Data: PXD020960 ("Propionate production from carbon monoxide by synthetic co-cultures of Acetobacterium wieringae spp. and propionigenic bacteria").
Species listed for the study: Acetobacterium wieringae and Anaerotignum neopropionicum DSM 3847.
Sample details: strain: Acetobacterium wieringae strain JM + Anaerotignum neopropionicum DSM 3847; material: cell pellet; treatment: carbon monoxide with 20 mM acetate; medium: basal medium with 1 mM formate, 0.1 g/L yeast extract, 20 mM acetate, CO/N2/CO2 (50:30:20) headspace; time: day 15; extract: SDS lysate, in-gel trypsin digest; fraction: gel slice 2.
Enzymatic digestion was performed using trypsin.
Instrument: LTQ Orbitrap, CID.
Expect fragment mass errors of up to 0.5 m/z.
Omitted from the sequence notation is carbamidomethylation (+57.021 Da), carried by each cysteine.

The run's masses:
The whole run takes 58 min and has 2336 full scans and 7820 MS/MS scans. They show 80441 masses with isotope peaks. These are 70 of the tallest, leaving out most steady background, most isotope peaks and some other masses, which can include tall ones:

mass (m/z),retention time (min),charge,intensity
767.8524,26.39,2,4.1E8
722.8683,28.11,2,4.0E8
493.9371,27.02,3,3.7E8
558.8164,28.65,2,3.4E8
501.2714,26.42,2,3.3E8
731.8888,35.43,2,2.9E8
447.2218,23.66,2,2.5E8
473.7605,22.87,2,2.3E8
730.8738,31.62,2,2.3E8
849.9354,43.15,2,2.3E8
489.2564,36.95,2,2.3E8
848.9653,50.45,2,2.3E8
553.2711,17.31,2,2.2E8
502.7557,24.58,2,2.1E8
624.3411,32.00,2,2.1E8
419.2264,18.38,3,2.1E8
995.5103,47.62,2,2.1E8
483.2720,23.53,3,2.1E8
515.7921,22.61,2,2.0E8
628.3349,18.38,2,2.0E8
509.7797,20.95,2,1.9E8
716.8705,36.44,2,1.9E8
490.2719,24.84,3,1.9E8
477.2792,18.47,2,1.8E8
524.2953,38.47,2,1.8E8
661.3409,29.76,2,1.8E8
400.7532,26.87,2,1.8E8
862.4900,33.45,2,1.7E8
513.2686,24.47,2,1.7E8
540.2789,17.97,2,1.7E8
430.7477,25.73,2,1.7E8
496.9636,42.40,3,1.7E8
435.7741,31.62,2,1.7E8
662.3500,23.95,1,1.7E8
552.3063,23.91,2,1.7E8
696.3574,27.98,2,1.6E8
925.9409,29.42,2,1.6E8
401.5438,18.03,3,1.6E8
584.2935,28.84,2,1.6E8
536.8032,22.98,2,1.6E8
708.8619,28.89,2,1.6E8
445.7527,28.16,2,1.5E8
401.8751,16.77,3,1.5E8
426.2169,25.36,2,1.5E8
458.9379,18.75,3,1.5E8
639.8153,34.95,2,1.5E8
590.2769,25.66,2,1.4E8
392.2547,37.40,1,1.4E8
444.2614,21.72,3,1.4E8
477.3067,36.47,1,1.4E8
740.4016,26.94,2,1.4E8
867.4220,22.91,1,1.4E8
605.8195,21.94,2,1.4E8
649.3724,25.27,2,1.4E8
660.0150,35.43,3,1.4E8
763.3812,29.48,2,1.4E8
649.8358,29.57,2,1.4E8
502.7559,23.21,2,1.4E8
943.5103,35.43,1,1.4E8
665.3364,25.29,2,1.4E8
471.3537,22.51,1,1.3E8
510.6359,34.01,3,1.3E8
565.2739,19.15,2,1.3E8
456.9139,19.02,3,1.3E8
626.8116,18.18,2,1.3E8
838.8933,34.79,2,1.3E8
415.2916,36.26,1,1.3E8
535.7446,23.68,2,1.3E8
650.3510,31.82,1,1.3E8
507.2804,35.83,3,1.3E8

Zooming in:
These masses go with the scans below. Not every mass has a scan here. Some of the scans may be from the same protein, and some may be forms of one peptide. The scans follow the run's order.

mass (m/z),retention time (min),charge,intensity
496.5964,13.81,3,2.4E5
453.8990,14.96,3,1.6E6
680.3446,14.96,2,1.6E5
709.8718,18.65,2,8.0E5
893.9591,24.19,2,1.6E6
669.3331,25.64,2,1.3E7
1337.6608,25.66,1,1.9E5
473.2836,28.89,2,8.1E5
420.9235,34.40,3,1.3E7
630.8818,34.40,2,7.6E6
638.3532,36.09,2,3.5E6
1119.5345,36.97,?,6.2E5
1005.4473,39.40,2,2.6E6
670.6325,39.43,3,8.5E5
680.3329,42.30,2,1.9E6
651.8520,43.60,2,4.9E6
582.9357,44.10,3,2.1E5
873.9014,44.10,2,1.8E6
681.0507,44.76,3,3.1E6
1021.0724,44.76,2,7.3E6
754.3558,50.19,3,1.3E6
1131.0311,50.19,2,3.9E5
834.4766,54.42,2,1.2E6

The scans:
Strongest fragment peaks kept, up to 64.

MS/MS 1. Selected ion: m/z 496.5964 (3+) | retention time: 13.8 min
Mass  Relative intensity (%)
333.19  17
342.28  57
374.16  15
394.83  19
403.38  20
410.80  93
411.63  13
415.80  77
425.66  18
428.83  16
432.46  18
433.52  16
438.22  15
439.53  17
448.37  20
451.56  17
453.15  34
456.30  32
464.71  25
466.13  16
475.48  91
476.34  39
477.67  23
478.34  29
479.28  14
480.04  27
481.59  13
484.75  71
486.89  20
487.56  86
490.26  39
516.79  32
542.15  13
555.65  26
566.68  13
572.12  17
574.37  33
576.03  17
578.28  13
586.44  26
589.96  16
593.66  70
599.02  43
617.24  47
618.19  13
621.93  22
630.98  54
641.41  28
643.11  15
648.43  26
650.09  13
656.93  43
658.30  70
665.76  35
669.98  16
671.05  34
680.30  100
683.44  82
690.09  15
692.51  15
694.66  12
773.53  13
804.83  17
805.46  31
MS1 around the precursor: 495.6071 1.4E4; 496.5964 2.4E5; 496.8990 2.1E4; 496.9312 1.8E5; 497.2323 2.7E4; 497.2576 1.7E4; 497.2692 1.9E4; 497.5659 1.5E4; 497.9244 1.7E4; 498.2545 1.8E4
Peptide matches:
  KVLDSDM[Oxidation]PPDVKK, probability 0.99
Source protein: Lon protease (lon1_1, A0A1F2PH50, Acetobacterium wieringae)
Ion assignments:
y6^2+	342.28
y3	374.16
b7^2+	403.38
y7^2+	415.80
b4	456.30
y9^2+	516.79
y10^2+	574.37
y5	586.44
y11^2+	630.98
b6	658.30
y12^2+	680.30
y6	683.44
b7	805.46

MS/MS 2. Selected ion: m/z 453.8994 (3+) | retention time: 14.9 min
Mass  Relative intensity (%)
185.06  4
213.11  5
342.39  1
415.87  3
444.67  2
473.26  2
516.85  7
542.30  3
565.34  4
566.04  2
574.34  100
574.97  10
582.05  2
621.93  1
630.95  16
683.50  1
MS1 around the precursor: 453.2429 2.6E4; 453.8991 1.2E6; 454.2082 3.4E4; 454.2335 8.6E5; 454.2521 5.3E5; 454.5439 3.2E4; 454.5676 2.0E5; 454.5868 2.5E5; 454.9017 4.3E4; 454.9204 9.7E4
Against scan 1, the neutral mass is about 128.09 Da lighter. Shared peaks include scan 1's y6, y7^2+, y9^2+, y10^2+ and y11^2+.
Peptide matches:
  VLDSDM[Oxidation]PPDVKK, probability 0.99
Source protein: Lon protease (lon1_1, A0A1F2PH50, Acetobacterium wieringae)
Ion assignments:
a2	185.06
b2	213.11
y7^2+	415.87
y9^2+	516.85
y10-H2O^2+	565.34
y10^2+	574.34
y11^2+	630.95
y6	683.50

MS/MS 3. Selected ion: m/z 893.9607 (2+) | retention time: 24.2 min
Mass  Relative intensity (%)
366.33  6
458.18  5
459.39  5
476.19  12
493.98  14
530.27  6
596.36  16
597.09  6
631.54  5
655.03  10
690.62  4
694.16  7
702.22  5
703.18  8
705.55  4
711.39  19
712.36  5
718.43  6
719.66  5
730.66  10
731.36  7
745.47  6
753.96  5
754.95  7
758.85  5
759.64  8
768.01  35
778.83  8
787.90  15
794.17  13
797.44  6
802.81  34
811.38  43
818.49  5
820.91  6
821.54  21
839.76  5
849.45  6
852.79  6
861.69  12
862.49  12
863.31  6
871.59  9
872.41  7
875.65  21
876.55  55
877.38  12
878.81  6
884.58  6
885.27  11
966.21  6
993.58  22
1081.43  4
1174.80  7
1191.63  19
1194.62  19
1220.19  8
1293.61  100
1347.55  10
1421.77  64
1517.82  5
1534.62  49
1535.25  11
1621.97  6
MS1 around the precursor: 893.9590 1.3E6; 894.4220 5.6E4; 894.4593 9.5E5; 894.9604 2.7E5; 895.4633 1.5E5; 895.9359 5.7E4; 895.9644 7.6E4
Peptide matches:
  LVLNRPQGDSNVQLSM[Oxidation], probability 0.99
Source protein: Lon protease (lon1_1, A0A1F2PH50, Acetobacterium wieringae)
Ion assignments:
y3	366.33
y4-H2O	476.19
y4	493.98
b5	596.36
b13^2+	711.39
y13^2+	731.36
b14^2+	768.01
y14^2+	787.90
y7	794.17
b15^2+	811.38
b7	821.54
b8-NH3	861.69
precursor-H2O^2+	885.27
b9	993.58
y11	1191.63
b11	1194.62
b12	1293.61
y12	1347.55
b13	1421.77
b14-NH3	1517.82
b14	1534.62
b15	1621.97

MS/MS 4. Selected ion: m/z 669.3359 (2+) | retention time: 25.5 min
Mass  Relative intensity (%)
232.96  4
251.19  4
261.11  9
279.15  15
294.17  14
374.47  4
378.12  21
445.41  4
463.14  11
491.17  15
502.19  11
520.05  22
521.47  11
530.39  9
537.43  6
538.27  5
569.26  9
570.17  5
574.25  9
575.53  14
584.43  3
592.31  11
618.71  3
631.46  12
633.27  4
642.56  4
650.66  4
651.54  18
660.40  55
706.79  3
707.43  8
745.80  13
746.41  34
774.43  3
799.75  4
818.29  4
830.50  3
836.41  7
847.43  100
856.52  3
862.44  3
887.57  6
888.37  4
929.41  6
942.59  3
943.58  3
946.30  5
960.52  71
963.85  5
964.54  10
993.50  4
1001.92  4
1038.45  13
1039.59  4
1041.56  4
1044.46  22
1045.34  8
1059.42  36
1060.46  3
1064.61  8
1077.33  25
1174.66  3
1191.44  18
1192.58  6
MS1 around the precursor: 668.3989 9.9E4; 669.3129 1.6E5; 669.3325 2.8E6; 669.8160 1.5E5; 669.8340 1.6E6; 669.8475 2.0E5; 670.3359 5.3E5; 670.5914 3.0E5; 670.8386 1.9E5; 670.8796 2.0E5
Peptide matches:
  YDVLTDEQINK, probability 0.99
Source protein: Methyltransferase (mtgB, A0A5D0WHW4, Acetobacterium wieringae)
Ion assignments:
a2	251.19
y2 or b2-H2O	261.11
b2	279.15
b3	378.12
a4	463.14
b4	491.17
y4	502.19
y9-H2O^2+	521.47
y9^2+	530.39
b5-H2O	574.25
b5	592.31
y5	631.46
precursor-H2O^2+	660.40
b6	707.43
y6	746.41
b7-H2O	818.29
y7-NH3	830.50
b7	836.41
y7	847.43
y8-H2O	942.59
y8-NH3	943.58
b8-H2O	946.30
y8	960.52
b8	964.54
y9-H2O	1041.56
y9	1059.42
b9	1077.33
b10	1191.44
b10 isotope	1192.58

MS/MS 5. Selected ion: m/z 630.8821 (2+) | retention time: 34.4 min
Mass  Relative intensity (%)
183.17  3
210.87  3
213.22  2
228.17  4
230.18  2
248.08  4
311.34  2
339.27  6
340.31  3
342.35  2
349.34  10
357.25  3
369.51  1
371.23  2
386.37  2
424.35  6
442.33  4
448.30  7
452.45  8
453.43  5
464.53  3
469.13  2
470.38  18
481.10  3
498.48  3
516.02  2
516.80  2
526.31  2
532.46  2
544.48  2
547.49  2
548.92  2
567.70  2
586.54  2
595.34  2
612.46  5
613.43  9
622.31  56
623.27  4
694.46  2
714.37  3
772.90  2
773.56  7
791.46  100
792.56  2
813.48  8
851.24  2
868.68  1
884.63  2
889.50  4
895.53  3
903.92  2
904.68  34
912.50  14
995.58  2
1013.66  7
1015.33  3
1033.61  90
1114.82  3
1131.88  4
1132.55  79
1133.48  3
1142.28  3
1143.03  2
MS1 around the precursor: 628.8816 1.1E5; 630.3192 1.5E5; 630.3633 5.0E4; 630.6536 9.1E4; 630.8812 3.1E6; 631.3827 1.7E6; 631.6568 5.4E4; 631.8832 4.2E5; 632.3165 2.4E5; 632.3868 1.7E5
Peptide matches:
  KVELPFVVTTK, probability 0.99
Source protein: Lon protease (lon1_1, A0A1F2PH50, Acetobacterium wieringae)
Ion assignments:
b2	228.17
y2	248.08
b3-H2O	339.27
y3	349.34
b3	357.25
a4	442.33
y4	448.30
b4	470.38
y5	547.49
precursor-H2O^2+	622.31
y6	694.46
b6	714.37
y7-H2O	773.56
y7	791.46
y7 isotope	792.56
b7	813.48
b8-NH3	895.53
y8	904.68
b8	912.50
b9-H2O	995.58
b9	1013.66
y9	1033.61
y10	1132.55
y10 isotope	1133.48

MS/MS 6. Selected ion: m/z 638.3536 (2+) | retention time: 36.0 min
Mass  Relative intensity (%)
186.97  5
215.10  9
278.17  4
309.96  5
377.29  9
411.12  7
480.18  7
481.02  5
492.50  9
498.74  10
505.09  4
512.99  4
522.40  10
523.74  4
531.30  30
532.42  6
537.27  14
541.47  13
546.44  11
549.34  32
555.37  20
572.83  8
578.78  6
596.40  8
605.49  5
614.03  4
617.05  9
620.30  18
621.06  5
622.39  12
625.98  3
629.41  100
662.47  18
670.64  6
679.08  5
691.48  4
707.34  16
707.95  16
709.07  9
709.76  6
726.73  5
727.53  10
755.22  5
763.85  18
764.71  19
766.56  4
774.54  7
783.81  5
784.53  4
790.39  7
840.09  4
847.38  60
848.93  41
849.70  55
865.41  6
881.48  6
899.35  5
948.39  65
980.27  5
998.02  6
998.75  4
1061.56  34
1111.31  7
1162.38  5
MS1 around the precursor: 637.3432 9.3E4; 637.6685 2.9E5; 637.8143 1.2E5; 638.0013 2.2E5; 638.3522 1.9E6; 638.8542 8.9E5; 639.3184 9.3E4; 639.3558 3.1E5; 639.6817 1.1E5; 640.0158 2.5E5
Peptide matches:
  LTLTGQLGDVMK, probability 0.99
Source protein: Lon protease (lon1_1, A0A1F2PH50, Acetobacterium wieringae)
Ion assignments:
b2	215.10
y2	278.17
y3	377.29
b4-H2O	411.12
y4	492.50
y10-H2O^2+	522.40
y5-H2O or y10^2+	531.30
y5	549.34
b6-H2O	596.40
precursor-H2O^2+	629.41
y6	662.47
b7	727.53
b8-H2O	766.56
b8	784.53
y7	790.39
y8	847.38
b9-H2O	881.48
b9	899.35
y9	948.39
y10	1061.56

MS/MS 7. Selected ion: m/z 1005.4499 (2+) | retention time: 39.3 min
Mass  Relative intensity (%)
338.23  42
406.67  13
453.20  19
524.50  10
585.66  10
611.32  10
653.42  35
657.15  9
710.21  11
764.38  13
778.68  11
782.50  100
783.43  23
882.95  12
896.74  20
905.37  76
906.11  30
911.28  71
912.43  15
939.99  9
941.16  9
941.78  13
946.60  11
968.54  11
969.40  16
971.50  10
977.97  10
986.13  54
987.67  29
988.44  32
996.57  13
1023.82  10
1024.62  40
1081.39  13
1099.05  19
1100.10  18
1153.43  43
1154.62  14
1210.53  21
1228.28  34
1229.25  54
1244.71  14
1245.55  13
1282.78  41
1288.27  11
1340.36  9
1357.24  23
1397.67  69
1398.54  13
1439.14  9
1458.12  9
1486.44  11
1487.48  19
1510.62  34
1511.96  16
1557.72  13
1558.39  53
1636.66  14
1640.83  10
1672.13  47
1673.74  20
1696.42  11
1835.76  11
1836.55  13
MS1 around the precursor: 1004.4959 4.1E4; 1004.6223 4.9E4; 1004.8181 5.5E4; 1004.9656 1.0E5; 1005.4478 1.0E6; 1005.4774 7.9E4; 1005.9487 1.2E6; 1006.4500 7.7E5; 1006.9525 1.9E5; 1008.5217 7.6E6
Peptide matches:
  AELGELDEELEEEADYR, probability 0.99
Source protein: Lon protease (lon1_1, A0A1F2PH50, Acetobacterium wieringae)
Ion assignments:
y2	338.23
y3	453.20
y5	653.42
b7-H2O	710.21
y6-H2O	764.38
y6	782.50
y6 isotope	783.43
y15^2+	905.37
y7	911.28
y7 isotope	912.43
b9-H2O	968.54
precursor-H2O^2+	996.57
y8	1024.62
b10-H2O	1081.39
y9	1153.43
y9 isotope	1154.62
b11-H2O	1210.53
y10	1282.78
y11	1397.67
y11 isotope	1398.54
b13	1486.44
y12	1510.62
b14	1557.72
b16	1835.76

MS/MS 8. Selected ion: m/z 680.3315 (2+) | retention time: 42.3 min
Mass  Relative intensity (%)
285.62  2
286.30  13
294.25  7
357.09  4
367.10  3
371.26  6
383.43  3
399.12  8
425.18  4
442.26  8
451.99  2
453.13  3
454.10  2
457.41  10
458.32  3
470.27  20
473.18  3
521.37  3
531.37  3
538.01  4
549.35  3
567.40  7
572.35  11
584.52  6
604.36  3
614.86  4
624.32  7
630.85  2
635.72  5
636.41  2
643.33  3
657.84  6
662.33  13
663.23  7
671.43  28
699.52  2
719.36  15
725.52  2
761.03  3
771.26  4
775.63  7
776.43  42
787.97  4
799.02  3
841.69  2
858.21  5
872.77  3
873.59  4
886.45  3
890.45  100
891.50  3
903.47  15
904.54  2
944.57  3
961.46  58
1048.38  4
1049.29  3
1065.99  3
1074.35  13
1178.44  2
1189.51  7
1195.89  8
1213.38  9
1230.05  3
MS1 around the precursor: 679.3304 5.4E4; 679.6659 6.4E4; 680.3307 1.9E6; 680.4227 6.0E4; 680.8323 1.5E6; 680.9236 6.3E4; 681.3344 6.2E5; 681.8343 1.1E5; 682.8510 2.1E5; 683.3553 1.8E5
Peptide matches:
  LGDLANGFDYFK, probability 0.99
Source protein: Lon protease (lon1_1, A0A1F2PH50, Acetobacterium wieringae)
Ion assignments:
b3	286.30
y2	294.25
a4	371.26
a5	442.26
y3	457.41
y3 isotope	458.32
b5	470.27
b6-NH3	567.40
y4	572.35
b7-NH3	624.32
precursor-H2O^2+	671.43
y5	719.36
y6	776.43
b9-NH3	886.45
y7	890.45
y7 isotope	891.50
b9	903.47
b9 isotope	904.54
y8	961.46
y10	1189.51

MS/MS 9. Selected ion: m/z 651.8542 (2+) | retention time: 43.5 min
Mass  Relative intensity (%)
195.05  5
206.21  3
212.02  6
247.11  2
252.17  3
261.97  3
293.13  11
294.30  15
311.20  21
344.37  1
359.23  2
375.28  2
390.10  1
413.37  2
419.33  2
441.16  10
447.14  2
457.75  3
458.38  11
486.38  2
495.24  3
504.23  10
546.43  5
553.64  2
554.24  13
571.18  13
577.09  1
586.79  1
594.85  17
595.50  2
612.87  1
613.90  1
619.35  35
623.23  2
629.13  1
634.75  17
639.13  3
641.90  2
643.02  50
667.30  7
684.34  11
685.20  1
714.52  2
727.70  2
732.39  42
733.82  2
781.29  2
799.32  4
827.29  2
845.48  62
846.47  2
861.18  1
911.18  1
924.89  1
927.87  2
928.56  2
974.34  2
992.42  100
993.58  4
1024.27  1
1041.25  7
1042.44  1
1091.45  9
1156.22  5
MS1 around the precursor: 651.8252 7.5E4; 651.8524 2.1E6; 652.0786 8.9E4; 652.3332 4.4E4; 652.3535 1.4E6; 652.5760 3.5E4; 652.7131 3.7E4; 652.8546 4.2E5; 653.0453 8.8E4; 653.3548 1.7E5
Peptide matches:
  NPVFILDEIDK, probability 0.99
Source protein: Lon protease (lon1_1, A0A1F2PH50, Acetobacterium wieringae)
Ion assignments:
b2-NH3	195.05
b2	212.02
y2	261.97
b3-H2O	293.13
b3-NH3	294.30
b3	311.20
y3	375.28
b4-NH3	441.16
b4	458.38
y4	504.23
y9^2+	546.43
b5-NH3	554.24
b5	571.18
y10^2+	594.85
y5	619.35
precursor-H2O^2+	643.02
b6-NH3	667.30
b6	684.34
b6 isotope	685.20
y6	732.39
b7	799.32
y7	845.48
y7 isotope	846.47
b8	928.56
y8-H2O	974.34
y8	992.42
y8 isotope	993.58
b9	1041.25
b9 isotope	1042.44
y9	1091.45

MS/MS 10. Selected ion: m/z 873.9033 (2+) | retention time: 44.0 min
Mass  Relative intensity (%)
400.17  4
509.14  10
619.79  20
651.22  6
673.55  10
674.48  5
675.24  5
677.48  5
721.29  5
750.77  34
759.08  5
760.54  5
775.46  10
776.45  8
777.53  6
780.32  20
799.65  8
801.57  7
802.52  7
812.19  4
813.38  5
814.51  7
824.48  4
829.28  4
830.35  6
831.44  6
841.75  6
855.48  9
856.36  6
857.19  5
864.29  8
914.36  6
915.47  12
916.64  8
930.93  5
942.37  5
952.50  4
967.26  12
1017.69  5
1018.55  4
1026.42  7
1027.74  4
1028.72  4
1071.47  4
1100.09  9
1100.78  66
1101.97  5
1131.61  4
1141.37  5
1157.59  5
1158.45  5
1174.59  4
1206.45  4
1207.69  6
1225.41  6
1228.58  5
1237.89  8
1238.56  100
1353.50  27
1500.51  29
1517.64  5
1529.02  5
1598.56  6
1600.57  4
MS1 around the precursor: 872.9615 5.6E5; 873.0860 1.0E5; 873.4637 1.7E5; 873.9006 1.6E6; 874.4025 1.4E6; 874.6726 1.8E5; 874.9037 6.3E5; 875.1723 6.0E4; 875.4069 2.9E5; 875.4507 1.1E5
Peptide matches:
  VFFDPDFVEEM[Oxidation]VEK, probability 0.99
Source protein: Methyltransferase (mtgB, A0A5D0WHW4, Acetobacterium wieringae)
Ion assignments:
b4	509.14
y10^2+	619.79
y5	651.22
b6	721.29
y12^2+	750.77
y6	780.32
y13^2+	824.48
b8	967.26
y8	1026.42
y9	1141.37
b10	1225.41
y10	1238.56
y11	1353.50
y12	1500.51
b13	1600.57

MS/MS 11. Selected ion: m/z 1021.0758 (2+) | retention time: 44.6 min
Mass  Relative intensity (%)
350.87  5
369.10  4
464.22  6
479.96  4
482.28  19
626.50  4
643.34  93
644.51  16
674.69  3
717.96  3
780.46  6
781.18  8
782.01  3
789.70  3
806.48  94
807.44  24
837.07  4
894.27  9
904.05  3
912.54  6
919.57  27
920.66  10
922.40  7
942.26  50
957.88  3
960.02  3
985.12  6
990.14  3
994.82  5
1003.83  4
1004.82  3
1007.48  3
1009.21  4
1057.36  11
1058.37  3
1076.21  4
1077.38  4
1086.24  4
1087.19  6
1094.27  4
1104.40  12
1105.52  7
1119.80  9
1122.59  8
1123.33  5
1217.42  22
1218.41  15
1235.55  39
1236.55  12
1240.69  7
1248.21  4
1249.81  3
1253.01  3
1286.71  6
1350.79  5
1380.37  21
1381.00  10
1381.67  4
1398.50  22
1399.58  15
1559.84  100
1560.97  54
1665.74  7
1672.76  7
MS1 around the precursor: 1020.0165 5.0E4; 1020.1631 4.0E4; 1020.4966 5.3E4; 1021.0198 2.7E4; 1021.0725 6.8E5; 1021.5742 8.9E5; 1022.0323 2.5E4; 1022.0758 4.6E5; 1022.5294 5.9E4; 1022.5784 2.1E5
Peptide matches:
  SAPLIPITETVIYPGISNR, probability 0.99
Source protein: Lon protease (lon1_1, A0A1F2PH50, Acetobacterium wieringae)
Ion assignments:
b4	369.10
b5-H2O	464.22
b5	482.28
y6	643.34
y6 isotope	644.51
y14^2+	780.46
y7	806.48
y7 isotope	807.44
y15^2+	837.07
y8	919.57
y8 isotope	920.66
b9	922.40
y17^2+	942.26
y10	1119.80
b11	1122.59
b12	1235.55
b12 isotope	1236.55
b13	1398.50
b13 isotope	1399.58
y14	1559.84
y14 isotope	1560.97
b16	1665.74

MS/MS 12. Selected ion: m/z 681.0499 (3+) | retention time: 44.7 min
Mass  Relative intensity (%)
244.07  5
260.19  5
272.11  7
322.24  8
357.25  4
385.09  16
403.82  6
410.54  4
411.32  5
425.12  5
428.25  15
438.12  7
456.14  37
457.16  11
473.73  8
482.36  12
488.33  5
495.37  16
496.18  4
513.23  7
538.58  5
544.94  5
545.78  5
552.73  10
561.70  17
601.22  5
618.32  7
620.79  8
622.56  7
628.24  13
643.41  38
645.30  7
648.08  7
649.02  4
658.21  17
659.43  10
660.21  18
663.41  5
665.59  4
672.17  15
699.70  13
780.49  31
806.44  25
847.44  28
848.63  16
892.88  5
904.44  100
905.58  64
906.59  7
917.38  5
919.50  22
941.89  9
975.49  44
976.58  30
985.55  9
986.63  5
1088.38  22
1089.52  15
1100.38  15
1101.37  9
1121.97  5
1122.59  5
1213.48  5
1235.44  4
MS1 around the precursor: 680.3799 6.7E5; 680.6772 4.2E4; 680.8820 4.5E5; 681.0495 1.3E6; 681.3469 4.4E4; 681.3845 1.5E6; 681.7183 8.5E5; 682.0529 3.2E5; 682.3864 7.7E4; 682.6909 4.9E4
The same neutral mass as scan 11, in a different charge state and at about the same time. Shared peaks include scan 11's b5, b11, y6, y7, y8, y14^2+ and y17^2+.
Peptide matches:
  SAPLIPITETVIYPGISNR, probability 0.90
Source protein: Lon protease (lon1_1, A0A1F2PH50, Acetobacterium wieringae)
Ion assignments:
y2-NH3	272.11
y6^2+	322.24
y7^2+	403.82
b5	482.36
b11^2+	561.70
b12^2+	618.32
y6	643.41
y14^2+	780.49
y7	806.44
y8	919.50
y17^2+	941.89
b11	1122.59

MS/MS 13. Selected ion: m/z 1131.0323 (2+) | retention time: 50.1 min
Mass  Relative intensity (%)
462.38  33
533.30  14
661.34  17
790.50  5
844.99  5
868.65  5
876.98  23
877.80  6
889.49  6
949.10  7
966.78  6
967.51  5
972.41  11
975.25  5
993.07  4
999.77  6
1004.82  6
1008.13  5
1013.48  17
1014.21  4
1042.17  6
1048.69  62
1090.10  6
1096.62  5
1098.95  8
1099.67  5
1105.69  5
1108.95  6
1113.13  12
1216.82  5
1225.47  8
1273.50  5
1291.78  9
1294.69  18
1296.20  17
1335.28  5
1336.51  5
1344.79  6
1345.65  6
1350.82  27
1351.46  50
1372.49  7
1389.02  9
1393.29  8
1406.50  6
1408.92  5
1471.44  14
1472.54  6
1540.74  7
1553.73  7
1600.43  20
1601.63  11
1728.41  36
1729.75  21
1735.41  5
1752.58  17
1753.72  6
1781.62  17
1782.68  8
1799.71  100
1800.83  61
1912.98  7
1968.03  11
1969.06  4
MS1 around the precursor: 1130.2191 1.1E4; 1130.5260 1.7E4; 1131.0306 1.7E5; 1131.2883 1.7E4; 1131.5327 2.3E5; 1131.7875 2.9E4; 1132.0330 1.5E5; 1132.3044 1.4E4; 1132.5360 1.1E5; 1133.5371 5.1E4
Against scan 10, this peptide measures about 514.26 Da heavier. The peaks in common include that scan's b8, b10 and b13. Moved by the same mass, divided by the ion's charge: scan 10's y6 to 1294.69 (y11 here), y8 to 1540.74 (y13 here), y10 to 1752.58 (y15 here), y10^2+ to 876.98 (y15^2+ here), y12^2+ to 1008.13 (y17^2+ here).
Peptide matches:
  VFFDPDFVEEM[Oxidation]VEKAPAQF, probability 0.99
Source protein: Methyltransferase (mtgB, A0A5D0WHW4, Acetobacterium wieringae)
Ion assignments:
y4	462.38
y5	533.30
y6	661.34
y7	790.50
y15^2+	876.98
y8	889.49
b8	967.51
y17^2+	1008.13
b18^2+	1048.69
b9	1096.62
b10	1225.47
y11	1294.69
b11	1372.49
b12	1471.44
b12 isotope	1472.54
y13	1540.74
b13	1600.43
b14	1728.41
y15	1752.58
y15 isotope	1753.72
b15-H2O	1781.62
b15	1799.71
b15 isotope	1800.83
b17	1968.03
b17 isotope	1969.06

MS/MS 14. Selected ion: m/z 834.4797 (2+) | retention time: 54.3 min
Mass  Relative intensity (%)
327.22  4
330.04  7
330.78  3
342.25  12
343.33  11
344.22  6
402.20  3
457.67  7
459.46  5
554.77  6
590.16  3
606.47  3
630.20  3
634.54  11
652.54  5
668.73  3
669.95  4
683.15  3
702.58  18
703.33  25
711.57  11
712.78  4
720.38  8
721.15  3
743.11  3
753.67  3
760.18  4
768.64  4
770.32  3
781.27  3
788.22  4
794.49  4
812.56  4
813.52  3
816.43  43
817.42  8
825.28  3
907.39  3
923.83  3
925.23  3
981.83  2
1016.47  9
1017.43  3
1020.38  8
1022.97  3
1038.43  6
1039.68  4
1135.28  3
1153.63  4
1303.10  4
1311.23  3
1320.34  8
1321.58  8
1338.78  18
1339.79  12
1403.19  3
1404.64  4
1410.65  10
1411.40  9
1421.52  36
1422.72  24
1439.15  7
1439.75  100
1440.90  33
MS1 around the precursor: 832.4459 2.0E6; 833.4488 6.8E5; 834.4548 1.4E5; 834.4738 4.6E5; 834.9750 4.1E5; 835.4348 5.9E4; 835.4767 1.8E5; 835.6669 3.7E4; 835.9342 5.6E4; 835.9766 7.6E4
Peptide matches:
  EKPALICLINSVTPL, probability 0.99
Source protein: Methyltransferase (mtgB, A0A5D0WHW4, Acetobacterium wieringae)
Ion assignments:
a3	327.22
y3	330.04
y6	630.20
b6-H2O	634.54
b13-H2O^2+	711.57
b7-H2O	794.49
b7	812.56
b8-H2O	907.39
y9	1016.47
y9 isotope	1017.43
b9	1038.43
b12	1338.78
b12 isotope	1339.79
y13	1410.65
b13-H2O	1421.52
b13	1439.75
b13 isotope	1440.90

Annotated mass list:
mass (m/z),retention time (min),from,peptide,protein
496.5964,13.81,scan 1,KVLDSDM[Oxidation]PPDVKK,Lon protease (A0A1F2PH50)
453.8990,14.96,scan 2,VLDSDM[Oxidation]PPDVKK,Lon protease (A0A1F2PH50)
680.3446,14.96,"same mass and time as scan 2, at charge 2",VLDSDM[Oxidation]PPDVKK,Lon protease (A0A1F2PH50)
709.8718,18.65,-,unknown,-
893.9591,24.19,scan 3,LVLNRPQGDSNVQLSM[Oxidation],Lon protease (A0A1F2PH50)
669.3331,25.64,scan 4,YDVLTDEQINK,mtgB
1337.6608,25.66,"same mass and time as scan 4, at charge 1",YDVLTDEQINK,mtgB
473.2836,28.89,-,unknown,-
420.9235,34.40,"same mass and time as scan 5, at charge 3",KVELPFVVTTK,Lon protease (A0A1F2PH50)
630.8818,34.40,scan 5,KVELPFVVTTK,Lon protease (A0A1F2PH50)
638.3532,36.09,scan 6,LTLTGQLGDVMK,Lon protease (A0A1F2PH50)
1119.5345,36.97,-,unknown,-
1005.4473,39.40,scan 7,AELGELDEELEEEADYR,Lon protease (A0A1F2PH50)
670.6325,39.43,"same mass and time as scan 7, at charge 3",AELGELDEELEEEADYR,Lon protease (A0A1F2PH50)
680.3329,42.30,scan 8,LGDLANGFDYFK,Lon protease (A0A1F2PH50)
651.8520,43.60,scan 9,NPVFILDEIDK,Lon protease (A0A1F2PH50)
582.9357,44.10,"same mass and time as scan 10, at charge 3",VFFDPDFVEEM[Oxidation]VEK,mtgB
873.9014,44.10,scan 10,VFFDPDFVEEM[Oxidation]VEK,mtgB
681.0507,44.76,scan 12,SAPLIPITETVIYPGISNR,Lon protease (A0A1F2PH50)
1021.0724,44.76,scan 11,SAPLIPITETVIYPGISNR,Lon protease (A0A1F2PH50)
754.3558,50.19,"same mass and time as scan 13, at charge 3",VFFDPDFVEEM[Oxidation]VEKAPAQF,mtgB
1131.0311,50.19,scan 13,VFFDPDFVEEM[Oxidation]VEKAPAQF,mtgB
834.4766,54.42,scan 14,EKPALICLINSVTPL,mtgB

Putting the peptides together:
- Scans 1, 2, 3, 5, 6, 7, 8, 9, 11 and 12: 9 peptides of Lon protease (lon1_1, A0A1F2PH50, Acetobacterium wieringae). These scans cover residues 8-26, 237-253, 255-267, 414-424, 561-571, 622-633, 647-658 and 777-792 of its 795 residues.
- Scans 4, 10, 13 and 14: 4 peptides of Methyltransferase (mtgB, A0A5D0WHW4, Acetobacterium wieringae). These scans cover residues 5-15, 52-70 and 190-204 of its 476 residues.